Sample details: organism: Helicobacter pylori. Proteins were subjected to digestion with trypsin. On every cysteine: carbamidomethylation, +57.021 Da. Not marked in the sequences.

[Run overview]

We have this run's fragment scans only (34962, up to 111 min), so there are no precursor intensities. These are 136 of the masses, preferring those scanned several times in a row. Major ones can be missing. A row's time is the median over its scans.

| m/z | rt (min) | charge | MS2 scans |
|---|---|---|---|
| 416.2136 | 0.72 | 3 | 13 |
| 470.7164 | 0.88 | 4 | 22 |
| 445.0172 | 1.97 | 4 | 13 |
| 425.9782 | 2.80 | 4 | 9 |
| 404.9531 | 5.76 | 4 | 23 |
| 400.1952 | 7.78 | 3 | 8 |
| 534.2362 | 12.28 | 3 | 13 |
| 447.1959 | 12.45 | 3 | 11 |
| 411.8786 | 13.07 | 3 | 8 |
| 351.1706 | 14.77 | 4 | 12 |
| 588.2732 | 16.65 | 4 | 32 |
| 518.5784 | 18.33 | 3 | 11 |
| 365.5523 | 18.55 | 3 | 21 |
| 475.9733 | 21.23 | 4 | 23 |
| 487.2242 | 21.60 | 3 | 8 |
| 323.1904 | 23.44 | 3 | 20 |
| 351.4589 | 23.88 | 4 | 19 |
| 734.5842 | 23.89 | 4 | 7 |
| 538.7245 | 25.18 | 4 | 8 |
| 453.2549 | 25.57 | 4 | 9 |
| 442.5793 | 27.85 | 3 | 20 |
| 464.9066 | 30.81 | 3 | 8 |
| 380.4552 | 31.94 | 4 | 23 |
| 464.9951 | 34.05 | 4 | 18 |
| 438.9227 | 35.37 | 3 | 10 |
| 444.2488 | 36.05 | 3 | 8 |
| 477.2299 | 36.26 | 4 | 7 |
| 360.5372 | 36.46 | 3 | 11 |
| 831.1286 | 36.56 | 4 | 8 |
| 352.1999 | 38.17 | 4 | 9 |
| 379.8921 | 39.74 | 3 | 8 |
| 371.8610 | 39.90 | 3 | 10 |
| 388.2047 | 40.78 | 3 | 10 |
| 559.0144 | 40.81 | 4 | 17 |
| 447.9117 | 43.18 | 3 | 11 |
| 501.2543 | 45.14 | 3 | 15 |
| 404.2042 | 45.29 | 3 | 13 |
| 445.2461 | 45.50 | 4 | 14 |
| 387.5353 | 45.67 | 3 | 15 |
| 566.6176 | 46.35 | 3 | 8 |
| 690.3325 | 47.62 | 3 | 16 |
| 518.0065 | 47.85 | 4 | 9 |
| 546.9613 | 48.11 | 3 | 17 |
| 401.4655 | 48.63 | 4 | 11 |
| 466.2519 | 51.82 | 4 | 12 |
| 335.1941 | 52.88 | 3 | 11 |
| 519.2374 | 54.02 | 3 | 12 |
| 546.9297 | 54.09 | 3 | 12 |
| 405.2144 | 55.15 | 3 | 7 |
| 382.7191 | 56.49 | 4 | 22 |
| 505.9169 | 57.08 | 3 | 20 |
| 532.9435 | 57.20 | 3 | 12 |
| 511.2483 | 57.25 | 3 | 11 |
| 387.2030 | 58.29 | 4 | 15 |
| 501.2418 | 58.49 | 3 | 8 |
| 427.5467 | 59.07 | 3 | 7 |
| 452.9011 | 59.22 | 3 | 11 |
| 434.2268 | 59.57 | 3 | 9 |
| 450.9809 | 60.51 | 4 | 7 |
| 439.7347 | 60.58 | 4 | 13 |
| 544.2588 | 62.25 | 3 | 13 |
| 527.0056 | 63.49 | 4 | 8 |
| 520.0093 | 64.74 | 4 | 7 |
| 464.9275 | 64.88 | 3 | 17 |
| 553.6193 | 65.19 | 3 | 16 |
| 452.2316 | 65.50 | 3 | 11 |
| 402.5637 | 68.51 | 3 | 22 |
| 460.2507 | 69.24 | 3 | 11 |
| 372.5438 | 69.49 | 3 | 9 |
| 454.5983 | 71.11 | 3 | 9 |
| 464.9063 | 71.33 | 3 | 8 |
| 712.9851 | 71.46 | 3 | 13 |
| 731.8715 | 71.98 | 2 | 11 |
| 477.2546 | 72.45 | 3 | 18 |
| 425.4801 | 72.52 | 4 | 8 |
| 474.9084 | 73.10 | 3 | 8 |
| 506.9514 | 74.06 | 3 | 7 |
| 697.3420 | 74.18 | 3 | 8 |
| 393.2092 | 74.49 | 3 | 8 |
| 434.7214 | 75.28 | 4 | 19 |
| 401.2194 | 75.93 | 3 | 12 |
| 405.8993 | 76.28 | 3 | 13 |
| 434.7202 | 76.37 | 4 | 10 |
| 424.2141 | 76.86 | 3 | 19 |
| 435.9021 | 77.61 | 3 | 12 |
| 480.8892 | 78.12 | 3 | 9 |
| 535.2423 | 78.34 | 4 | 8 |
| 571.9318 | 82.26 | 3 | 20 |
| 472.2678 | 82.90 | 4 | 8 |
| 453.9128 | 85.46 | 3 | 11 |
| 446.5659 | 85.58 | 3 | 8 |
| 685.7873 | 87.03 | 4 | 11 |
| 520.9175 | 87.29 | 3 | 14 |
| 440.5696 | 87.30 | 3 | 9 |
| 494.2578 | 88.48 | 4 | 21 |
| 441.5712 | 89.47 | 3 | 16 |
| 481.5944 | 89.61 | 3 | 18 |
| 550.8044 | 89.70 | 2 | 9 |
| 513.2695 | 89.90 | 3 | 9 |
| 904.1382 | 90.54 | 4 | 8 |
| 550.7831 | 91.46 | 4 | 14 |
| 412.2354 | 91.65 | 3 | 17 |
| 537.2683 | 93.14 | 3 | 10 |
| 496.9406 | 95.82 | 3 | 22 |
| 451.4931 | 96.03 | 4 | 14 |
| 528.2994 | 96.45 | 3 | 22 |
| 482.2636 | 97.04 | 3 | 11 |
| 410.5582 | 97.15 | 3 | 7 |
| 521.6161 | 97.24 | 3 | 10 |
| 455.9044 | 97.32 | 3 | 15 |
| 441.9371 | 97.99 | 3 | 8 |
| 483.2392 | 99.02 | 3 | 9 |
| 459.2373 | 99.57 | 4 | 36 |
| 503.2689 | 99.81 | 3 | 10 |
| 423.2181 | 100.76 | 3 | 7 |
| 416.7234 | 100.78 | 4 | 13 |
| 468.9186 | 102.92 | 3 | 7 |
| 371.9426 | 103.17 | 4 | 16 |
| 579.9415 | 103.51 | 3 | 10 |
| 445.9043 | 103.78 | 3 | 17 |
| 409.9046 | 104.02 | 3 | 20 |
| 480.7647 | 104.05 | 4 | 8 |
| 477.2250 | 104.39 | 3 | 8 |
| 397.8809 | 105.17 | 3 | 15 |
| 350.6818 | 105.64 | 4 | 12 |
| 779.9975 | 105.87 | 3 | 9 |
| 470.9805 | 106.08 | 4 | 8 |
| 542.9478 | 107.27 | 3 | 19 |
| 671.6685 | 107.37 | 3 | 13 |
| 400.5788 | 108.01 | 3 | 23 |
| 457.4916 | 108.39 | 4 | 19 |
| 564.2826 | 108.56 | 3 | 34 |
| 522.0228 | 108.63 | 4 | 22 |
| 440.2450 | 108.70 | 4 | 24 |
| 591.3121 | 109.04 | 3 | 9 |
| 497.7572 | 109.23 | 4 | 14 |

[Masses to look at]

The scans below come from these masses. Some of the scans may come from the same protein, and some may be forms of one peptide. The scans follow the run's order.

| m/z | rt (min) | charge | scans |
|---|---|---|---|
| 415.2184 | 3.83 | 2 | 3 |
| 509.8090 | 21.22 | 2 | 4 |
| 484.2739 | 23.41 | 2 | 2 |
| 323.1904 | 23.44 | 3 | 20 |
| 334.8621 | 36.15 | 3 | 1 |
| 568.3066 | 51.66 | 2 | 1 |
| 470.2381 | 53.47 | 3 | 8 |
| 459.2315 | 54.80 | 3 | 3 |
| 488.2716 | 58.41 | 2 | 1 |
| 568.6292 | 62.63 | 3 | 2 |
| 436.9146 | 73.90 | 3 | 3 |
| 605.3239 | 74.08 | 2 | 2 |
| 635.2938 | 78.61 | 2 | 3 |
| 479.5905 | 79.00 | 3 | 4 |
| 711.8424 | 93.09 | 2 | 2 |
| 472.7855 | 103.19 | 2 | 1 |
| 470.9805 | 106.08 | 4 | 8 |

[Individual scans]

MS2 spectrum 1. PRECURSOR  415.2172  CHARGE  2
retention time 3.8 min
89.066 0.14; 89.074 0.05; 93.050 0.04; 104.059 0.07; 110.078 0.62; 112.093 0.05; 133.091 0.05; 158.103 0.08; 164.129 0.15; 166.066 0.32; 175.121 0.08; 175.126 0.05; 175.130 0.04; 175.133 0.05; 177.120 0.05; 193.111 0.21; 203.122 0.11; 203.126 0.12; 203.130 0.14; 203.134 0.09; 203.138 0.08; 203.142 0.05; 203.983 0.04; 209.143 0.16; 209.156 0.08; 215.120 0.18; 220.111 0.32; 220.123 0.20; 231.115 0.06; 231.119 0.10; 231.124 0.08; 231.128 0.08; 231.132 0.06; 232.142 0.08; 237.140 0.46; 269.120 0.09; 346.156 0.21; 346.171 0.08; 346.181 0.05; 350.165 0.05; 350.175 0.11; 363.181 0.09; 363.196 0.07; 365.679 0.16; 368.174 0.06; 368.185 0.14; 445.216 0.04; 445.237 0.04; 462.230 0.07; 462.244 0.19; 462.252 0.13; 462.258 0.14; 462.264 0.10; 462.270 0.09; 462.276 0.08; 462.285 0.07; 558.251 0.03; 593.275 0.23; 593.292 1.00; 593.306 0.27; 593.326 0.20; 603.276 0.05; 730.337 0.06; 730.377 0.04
Matches: {"VHMVMGR": "very strong"}
Explained peaks:
175.121: y(1)
232.142: y(2)
363.181: y(3)
462.252: y(4)
593.292: y(5)
365.679: y(6)++
368.174: b(3)
346.156: y(3)-NH3
445.216: y(4)-NH3
350.165: b(3)-H2O
209.143: a(2)

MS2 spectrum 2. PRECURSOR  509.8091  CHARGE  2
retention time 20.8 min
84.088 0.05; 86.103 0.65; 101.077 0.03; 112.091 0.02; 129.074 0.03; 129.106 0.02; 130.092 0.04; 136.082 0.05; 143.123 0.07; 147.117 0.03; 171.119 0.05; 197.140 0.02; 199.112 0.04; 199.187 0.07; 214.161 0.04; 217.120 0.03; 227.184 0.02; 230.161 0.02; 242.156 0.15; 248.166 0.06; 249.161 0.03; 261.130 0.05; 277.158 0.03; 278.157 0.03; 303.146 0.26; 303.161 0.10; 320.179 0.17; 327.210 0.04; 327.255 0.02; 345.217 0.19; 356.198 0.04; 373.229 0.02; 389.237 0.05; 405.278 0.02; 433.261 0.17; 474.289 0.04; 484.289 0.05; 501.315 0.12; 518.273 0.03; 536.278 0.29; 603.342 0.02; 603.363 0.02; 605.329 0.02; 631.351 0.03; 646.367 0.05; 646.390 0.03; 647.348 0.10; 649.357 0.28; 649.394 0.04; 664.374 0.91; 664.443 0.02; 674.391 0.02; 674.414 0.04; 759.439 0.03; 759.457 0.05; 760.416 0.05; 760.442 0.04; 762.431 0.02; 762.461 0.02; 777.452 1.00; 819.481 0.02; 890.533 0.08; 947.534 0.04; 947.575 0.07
Matches: {"AGIIYRPTK": "very strong"}
Explained peaks:
345.217: y(3)
501.315: y(4)
664.374: y(5)
777.452: y(6)
389.237: y(6)++
890.533: y(7)
947.575: y(8)
474.289: y(8)++
674.391: b(6)
484.289: y(4)-NH3
242.156: y(4)-H2O++
646.367: y(5)-H2O
647.348: y(5)-NH3
759.457: y(6)-H2O
760.442: y(6)-NH3
518.273: int YRPT

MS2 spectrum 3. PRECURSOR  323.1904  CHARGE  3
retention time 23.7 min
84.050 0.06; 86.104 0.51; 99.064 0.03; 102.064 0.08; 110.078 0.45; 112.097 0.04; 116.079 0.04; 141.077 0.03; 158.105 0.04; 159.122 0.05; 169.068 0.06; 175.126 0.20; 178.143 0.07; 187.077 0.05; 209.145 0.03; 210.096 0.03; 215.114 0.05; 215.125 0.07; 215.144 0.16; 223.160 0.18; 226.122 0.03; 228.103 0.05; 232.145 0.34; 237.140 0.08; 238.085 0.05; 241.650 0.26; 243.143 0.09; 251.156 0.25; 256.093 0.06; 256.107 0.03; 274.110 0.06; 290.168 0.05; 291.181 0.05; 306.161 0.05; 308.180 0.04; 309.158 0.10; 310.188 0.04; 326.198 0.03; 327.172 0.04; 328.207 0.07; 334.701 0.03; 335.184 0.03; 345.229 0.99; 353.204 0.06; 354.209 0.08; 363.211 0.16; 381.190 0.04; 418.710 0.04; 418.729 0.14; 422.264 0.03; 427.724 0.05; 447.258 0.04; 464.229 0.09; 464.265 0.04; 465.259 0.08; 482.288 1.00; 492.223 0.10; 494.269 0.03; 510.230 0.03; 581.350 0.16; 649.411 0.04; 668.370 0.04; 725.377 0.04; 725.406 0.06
Matches: {"LEGSVHLGR": "very strong"}
Explained peaks:
232.145: y(2)
345.229: y(3)
482.288: y(4)
241.650: y(4)++
581.350: y(5)
291.181: y(5)++
334.701: y(6)++
725.406: y(7)
363.211: y(7)++
427.724: y(8)++
215.114: y(2)-NH3
328.207: y(3)-NH3
465.259: y(4)-NH3
354.209: y(7)-H2O++
418.729: y(8)-H2O++
215.144: a(2)
381.190: int GSVH

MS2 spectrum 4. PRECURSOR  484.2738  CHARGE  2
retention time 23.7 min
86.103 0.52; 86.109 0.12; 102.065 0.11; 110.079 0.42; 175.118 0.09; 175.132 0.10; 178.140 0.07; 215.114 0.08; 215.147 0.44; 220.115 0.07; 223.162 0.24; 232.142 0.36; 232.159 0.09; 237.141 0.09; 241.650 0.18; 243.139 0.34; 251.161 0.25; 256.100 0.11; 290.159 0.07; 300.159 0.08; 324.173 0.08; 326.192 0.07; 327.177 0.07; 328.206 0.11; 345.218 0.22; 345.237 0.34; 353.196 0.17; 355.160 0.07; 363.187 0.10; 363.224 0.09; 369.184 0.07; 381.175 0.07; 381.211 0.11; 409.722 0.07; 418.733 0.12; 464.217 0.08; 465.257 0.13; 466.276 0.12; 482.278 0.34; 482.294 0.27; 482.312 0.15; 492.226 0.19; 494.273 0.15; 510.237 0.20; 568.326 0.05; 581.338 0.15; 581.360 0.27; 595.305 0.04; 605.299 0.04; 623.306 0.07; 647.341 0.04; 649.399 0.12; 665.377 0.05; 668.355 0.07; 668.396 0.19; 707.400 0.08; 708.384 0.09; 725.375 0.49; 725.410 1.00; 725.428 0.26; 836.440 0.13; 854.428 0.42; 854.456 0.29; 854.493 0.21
Same neutral mass as scan 3, at another charge and at about the same time. The peaks in common include that scan's y(2), y(4), y(4)++, y(5) and y(7).
Matches: {"LEGSVHLGR": "very strong"}
Explained peaks:
175.118: y(1)
232.142: y(2)
345.218: y(3)
482.278: y(4)
241.650: y(4)++
581.360: y(5)
668.396: y(6)
725.410: y(7)
854.456: y(8)
243.139: b(2)
300.159: b(3)
623.306: b(6)
215.114: y(2)-NH3
328.206: y(3)-NH3
465.257: y(4)-NH3
326.192: y(6)-NH3++
707.400: y(7)-H2O
708.384: y(7)-NH3
836.440: y(8)-H2O
418.733: y(8)-H2O++
369.184: b(4)-H2O
605.299: b(6)-H2O

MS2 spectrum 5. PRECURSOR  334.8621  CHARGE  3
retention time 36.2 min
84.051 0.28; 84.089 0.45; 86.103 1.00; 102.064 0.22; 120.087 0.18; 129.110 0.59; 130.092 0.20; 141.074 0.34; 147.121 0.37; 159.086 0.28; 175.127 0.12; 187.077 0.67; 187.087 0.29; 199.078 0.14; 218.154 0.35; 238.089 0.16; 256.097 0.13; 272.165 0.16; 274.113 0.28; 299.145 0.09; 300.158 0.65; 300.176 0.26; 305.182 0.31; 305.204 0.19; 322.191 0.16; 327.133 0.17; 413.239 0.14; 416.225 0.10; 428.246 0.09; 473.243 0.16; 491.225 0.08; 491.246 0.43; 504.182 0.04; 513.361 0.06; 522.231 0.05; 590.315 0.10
Matches: {"GEILVGESAK": "strong"}
Explained peaks:
305.182: y(3)
491.246: y(5)
590.315: y(6)
300.158: b(3)
413.239: b(4)

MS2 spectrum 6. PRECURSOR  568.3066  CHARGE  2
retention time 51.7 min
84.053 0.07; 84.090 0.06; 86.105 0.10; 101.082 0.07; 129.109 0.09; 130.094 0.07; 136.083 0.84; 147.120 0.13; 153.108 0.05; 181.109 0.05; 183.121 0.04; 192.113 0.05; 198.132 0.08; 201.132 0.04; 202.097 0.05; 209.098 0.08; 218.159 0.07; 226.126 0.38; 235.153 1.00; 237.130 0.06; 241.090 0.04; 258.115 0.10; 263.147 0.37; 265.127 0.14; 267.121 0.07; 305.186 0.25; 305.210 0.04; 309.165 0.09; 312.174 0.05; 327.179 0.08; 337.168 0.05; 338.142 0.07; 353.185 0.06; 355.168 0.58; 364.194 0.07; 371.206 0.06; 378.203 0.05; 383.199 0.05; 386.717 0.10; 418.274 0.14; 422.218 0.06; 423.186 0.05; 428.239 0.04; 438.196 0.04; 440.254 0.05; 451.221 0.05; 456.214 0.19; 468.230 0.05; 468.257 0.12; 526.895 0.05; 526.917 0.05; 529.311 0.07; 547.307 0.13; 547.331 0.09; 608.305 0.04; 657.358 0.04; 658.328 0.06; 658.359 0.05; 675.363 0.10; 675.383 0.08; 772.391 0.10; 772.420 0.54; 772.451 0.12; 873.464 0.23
Matches: {"VYTPQEISAK": "very strong"}
Explained peaks:
305.186: y(3)
547.307: y(5)
675.363: y(6)
772.420: y(7)
386.717: y(7)++
873.464: y(8)
657.358: y(6)-H2O
658.328: y(6)-NH3
378.203: y(7)-NH3++
428.239: y(8)-H2O++

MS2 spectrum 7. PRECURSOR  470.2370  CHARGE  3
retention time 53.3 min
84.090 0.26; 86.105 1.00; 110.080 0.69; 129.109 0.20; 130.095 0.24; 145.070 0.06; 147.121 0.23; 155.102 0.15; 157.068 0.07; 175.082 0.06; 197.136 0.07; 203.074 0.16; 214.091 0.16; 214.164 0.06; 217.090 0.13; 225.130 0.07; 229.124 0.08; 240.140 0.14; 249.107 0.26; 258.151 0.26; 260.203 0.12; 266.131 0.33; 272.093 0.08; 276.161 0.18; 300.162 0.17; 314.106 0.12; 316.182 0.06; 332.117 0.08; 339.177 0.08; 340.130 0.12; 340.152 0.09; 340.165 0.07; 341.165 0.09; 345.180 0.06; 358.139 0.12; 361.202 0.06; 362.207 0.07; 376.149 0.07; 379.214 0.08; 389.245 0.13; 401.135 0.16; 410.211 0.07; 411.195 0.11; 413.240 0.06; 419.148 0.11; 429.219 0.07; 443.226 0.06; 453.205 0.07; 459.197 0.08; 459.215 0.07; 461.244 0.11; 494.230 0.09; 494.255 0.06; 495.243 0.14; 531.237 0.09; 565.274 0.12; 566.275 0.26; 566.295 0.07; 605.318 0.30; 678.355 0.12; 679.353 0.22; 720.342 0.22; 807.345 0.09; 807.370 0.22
Matches: {"ISGSSGLSDSEIEK": "strong"}
Explained peaks:
276.161: y(2)
389.245: y(3)
605.318: y(5)
720.342: y(6)
807.370: y(7)
258.151: b(3)
345.180: b(4)
240.140: b(3)-H2O

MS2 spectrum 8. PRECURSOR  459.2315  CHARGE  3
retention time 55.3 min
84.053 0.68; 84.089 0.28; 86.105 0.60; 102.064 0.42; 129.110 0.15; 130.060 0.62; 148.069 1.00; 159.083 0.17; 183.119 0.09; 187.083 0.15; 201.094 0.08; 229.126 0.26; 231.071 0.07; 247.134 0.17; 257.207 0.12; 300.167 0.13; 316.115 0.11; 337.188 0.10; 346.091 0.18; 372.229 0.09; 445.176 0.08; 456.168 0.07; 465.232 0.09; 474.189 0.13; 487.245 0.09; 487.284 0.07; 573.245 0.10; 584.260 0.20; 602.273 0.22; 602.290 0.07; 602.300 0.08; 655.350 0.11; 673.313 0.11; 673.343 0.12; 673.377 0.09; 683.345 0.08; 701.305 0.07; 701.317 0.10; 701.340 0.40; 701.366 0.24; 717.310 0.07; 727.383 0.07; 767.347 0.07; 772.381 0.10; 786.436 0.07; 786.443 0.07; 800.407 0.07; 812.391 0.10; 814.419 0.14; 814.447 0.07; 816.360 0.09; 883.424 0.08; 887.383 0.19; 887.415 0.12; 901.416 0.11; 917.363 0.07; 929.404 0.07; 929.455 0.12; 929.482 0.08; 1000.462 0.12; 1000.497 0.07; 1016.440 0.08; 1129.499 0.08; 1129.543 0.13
Matches: {"KKDDDVIDAEVE": "very strong"}
Explained peaks:
247.134: y(2)
372.229: b(3)
487.245: b(4)
602.273: b(5)
701.340: b(6)
814.419: b(7)
929.455: b(8)
465.232: b(8)++
1000.497: b(9)
1129.543: b(10)
584.260: b(5)-H2O
683.345: b(6)-H2O
786.436: a(7)

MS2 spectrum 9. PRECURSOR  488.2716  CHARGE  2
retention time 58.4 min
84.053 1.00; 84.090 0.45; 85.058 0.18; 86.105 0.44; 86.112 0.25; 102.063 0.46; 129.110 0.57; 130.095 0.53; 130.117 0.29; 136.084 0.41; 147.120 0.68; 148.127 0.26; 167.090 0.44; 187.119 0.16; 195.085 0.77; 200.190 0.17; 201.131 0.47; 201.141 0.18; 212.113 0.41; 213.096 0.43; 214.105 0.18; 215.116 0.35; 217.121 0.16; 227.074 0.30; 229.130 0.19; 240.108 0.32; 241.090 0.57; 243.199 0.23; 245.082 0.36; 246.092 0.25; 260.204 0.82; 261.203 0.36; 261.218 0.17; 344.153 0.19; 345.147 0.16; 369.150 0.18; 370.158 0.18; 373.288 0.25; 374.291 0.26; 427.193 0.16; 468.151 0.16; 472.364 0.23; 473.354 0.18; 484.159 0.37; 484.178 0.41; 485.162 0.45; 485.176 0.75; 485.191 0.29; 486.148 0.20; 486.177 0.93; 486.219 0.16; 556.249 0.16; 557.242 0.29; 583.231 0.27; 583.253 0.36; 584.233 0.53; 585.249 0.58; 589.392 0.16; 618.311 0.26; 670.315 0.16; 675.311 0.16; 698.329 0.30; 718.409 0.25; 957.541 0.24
Matches: unassigned

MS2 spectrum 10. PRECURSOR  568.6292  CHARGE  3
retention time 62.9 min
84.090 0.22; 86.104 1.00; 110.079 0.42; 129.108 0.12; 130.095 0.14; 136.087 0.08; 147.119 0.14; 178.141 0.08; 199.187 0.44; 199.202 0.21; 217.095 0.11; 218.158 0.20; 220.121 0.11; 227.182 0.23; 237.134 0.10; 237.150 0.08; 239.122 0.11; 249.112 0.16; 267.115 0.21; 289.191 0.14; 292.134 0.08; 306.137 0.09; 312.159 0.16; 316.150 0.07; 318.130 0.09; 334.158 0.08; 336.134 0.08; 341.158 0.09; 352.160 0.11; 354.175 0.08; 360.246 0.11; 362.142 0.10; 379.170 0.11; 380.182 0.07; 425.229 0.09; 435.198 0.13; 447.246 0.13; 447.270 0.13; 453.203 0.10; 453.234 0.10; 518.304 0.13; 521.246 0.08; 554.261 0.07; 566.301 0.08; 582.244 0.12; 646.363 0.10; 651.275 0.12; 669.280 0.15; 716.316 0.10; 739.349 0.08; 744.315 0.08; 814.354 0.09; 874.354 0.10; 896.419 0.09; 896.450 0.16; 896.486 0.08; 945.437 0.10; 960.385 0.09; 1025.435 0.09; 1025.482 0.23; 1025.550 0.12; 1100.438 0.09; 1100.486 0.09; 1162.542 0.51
Matches: {"ILTDVHESYQASAAAK": "strong"}
Explained peaks:
289.191: y(3)
518.304: y(6)
646.363: y(7)
896.450: y(9)
1025.482: y(10)
1162.542: y(11)
739.349: y(14)++

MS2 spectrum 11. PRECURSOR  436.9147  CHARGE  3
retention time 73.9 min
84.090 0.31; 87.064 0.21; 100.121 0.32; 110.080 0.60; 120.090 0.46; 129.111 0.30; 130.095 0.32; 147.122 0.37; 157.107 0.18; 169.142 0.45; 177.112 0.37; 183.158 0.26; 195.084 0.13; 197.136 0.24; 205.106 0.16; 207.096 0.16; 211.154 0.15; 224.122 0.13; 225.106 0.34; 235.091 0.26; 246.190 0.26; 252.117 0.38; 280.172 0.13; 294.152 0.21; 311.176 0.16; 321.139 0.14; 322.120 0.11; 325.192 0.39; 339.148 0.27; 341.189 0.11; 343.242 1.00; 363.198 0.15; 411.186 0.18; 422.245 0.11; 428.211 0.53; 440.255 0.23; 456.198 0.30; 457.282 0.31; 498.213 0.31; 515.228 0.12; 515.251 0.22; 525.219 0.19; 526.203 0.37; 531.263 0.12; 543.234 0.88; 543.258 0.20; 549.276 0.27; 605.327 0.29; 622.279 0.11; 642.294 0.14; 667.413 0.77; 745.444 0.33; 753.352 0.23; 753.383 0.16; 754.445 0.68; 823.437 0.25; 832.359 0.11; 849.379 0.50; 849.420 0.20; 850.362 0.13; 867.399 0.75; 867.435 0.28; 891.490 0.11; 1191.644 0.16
Matches: {"VGFNHSPINPVK": "strong"}
Explained peaks:
457.282: y(4)
667.413: y(6)
754.445: y(7)
891.490: y(8)
605.327: y(11)++
642.294: b(6)
440.255: y(4)-NH3
1191.644: y(11)-H2O

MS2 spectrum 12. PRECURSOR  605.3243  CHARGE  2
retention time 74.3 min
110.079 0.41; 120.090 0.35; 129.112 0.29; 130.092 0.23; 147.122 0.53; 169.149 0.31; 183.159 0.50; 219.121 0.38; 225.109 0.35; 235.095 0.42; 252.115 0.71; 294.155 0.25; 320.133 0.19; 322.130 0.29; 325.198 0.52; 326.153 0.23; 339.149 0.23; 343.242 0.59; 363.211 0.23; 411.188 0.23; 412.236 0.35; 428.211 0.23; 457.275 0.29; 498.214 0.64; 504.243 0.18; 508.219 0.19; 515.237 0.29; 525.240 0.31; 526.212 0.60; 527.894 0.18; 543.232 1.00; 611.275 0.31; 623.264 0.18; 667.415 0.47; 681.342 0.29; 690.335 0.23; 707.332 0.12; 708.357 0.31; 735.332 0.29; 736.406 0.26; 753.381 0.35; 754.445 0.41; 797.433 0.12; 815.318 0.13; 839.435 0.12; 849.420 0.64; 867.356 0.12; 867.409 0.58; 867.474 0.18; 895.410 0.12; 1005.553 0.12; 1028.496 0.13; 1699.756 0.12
Against scan 11, this peptide measures about 99.09 Da lighter. The peaks in common include that scan's y(4), y(6) and y(7).
Matches: {"GFNHSPINPVK": "very strong"}
Explained peaks:
457.275: y(4)
667.415: y(6)
754.445: y(7)
1005.553: y(9)
543.232: b(5)
753.381: b(7)
867.409: b(8)
526.212: b(5)-NH3
623.264: b(6)-NH3
515.237: a(5)

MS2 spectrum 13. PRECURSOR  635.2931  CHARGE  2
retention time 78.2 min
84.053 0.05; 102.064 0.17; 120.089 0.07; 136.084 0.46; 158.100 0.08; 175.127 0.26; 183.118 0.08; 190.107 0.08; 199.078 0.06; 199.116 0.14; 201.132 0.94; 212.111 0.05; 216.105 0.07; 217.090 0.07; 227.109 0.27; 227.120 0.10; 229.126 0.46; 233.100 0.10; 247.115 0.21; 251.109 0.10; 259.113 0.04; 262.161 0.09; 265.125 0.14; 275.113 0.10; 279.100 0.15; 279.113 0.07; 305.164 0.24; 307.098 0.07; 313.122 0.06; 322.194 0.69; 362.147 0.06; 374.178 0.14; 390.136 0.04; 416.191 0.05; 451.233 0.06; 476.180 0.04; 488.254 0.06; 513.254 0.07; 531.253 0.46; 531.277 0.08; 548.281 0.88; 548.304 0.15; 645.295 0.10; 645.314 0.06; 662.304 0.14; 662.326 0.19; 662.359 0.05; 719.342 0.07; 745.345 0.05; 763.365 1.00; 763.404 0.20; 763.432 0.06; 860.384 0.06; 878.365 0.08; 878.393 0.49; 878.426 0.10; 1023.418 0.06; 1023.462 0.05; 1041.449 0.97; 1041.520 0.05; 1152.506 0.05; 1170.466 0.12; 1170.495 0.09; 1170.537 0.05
Matches: {"VEYDTNPEFR": "very strong"}
Explained peaks:
451.233: y(3)
548.281: y(4)
662.326: y(5)
763.365: y(6)
878.393: y(7)
1041.449: y(8)
1170.495: y(9)
305.164: y(2)-NH3
531.253: y(4)-NH3
645.295: y(5)-NH3
745.345: y(6)-H2O
860.384: y(7)-H2O
1023.462: y(8)-H2O
1152.506: y(9)-H2O
374.178: b(3)-H2O

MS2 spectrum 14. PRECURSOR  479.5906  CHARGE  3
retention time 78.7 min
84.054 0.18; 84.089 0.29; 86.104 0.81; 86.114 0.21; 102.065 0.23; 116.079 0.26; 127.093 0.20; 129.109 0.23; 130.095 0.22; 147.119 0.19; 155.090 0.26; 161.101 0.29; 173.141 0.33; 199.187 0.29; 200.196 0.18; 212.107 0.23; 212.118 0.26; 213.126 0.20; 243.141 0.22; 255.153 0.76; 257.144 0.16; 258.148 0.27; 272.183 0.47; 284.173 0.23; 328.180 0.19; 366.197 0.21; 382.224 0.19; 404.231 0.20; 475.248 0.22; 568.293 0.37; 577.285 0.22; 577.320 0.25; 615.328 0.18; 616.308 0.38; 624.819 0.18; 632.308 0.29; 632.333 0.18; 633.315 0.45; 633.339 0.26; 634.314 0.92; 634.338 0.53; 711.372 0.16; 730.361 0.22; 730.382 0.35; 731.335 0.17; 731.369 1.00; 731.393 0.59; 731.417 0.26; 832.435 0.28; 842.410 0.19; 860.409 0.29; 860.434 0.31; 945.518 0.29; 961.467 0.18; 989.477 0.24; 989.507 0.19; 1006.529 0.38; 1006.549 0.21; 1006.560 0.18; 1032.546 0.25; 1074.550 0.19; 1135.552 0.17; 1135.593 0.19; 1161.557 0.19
Matches: {"TSLESYRGPGLEK": "weak"}
Explained peaks:
1006.529: y(9)
1135.593: y(10)
568.293: y(10)++
258.148: y(2)-H2O
989.507: y(9)-NH3
616.308: y(11)-NH3++

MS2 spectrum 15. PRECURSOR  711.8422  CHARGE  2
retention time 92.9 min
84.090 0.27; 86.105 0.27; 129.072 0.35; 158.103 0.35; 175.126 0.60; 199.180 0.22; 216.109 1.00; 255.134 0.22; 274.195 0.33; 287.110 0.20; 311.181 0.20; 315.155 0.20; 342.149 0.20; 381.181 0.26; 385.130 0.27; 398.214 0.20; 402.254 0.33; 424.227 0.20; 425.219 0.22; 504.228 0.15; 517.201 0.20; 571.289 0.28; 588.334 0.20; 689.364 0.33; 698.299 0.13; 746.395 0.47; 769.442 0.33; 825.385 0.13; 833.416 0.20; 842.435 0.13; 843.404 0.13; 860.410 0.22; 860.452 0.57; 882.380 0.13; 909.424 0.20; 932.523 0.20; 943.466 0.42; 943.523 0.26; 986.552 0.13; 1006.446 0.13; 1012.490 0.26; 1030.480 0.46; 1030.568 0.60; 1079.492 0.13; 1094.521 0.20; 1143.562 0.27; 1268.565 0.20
Matches: {"TNLSM(ox)NGTWQVR": "strong"}
Explained peaks:
274.195: y(2)
402.254: y(3)
588.334: y(4)
746.395: y(6)
860.452: y(7)
1094.521: y(9)
842.435: y(7)-H2O
311.181: b(3)-H2O
398.214: b(4)-H2O

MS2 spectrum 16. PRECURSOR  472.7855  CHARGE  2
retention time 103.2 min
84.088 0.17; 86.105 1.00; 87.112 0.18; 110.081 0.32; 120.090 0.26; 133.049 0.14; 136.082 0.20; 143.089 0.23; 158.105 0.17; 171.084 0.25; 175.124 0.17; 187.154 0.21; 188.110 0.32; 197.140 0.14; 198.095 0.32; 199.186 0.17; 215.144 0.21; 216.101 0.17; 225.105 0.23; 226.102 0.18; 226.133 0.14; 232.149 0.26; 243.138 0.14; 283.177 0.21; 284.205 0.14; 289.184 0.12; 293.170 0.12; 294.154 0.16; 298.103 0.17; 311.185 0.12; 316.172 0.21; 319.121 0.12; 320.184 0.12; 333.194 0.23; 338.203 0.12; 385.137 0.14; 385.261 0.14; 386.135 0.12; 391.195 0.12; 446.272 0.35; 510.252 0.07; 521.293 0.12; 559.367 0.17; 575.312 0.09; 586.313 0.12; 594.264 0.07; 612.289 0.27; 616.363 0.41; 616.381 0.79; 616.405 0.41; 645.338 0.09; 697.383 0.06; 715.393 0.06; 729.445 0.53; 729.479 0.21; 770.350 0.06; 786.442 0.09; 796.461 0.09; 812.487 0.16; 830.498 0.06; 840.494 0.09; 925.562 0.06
Matches: {"NTIGLITGR": "very strong"}
Explained peaks:
175.124: y(1)
333.194: y(3)
446.272: y(4)
559.367: y(5)
616.381: y(6)
729.479: y(7)
830.498: y(8)
216.101: b(2)
812.487: y(8)-H2O

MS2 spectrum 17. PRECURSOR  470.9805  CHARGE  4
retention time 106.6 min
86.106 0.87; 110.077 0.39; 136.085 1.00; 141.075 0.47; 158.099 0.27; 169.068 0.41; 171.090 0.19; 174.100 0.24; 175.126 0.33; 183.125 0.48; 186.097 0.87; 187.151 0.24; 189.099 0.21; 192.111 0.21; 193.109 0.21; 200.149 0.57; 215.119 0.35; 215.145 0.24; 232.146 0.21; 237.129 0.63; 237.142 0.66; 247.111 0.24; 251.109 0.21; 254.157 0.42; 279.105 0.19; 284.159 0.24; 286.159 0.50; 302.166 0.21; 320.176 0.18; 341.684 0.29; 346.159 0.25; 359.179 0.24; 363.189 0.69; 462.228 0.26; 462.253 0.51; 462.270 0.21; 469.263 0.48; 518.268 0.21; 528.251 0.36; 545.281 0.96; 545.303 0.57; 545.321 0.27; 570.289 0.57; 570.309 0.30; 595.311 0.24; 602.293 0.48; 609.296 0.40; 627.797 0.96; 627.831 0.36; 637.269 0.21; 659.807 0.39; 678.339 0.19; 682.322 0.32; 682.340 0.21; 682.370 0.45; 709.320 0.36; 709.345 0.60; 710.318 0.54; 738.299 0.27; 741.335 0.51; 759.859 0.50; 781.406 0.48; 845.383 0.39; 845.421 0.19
Compared with scan 1, this peptide measures about 1051.47 Da heavier. The peaks in common include scan 1's y(2), y(3) and y(4).
Matches: {"ANLTYDSDRVHM(ox)VMGR": "very strong"}
Explained peaks:
232.146: y(2)
363.189: y(3)
462.253: y(4)
609.296: y(5)
845.421: y(7)
602.293: y(10)++
659.807: y(11)++
741.335: y(12)++
528.251: y(13)+++
710.318: b(12)++
759.859: b(13)++
215.119: y(2)-NH3
346.159: y(3)-NH3
709.345: y(12)-CH4SO++
545.281: b(5)-H2O
627.797: b(11)-H2O++
845.383: b(15)-NH3++

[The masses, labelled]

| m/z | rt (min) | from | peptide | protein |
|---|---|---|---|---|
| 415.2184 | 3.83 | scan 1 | VHMVMGR | Outer membrane beta-barrel protein HofC (A0A1Q9JBT2) |
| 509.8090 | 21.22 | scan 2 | AGIIYRPTK | Outer membrane beta-barrel protein HofC (A0A1Q9JBT2) |
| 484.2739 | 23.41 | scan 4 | LEGSVHLGR | Outer membrane beta-barrel protein HofC (A0A1Q9JBT2) |
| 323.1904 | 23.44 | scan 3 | LEGSVHLGR | Outer membrane beta-barrel protein HofC (A0A1Q9JBT2) |
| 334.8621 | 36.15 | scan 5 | GEILVGESAK | dnaK |
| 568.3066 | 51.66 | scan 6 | VYTPQEISAK | dnaK |
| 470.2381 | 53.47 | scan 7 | ISGSSGLSDSEIEK | dnaK |
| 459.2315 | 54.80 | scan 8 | KKDDDVIDAEVE | dnaK |
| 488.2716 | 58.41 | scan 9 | unlabelled | - |
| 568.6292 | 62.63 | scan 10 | ILTDVHESYQASAAAK | kdsA |
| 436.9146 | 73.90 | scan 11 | VGFNHSPINPVK | Outer membrane beta-barrel protein HofC (A0A1Q9JBT2) |
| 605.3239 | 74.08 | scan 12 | GFNHSPINPVK | Outer membrane beta-barrel protein HofC (A0A1Q9JBT2) |
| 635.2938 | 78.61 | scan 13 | VEYDTNPEFR | Outer membrane beta-barrel protein HofC (A0A1Q9JBT2) |
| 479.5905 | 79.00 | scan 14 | TSLESYRGPGLEK (uncertain) | kdsA, if the peptide is right |
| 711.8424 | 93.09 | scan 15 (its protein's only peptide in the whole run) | TNLSM(ox)NGTWQVR | crdA (rests on one peptide) |
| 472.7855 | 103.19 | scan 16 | NTIGLITGR | folP |
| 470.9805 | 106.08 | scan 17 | ANLTYDSDRVHM(ox)VMGR | Outer membrane beta-barrel protein HofC (A0A1Q9JBT2) |

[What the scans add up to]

- Scans 1, 2, 3, 4, 11, 12, 13 and 17: 7 peptides of Outer membrane beta-barrel protein HofC (BIZ48_07650, A0A1Q9JBT2). These scans cover residues 44-55, 70-78, 179-194, 255-263 and 285-294 of its 528 residues.
- Scans 5, 6, 7 and 8: 4 peptides of Chaperone protein DnaK (dnaK, P55994). These scans cover residues 46-55, 108-117, 495-508 and 609-620 of its 620 residues.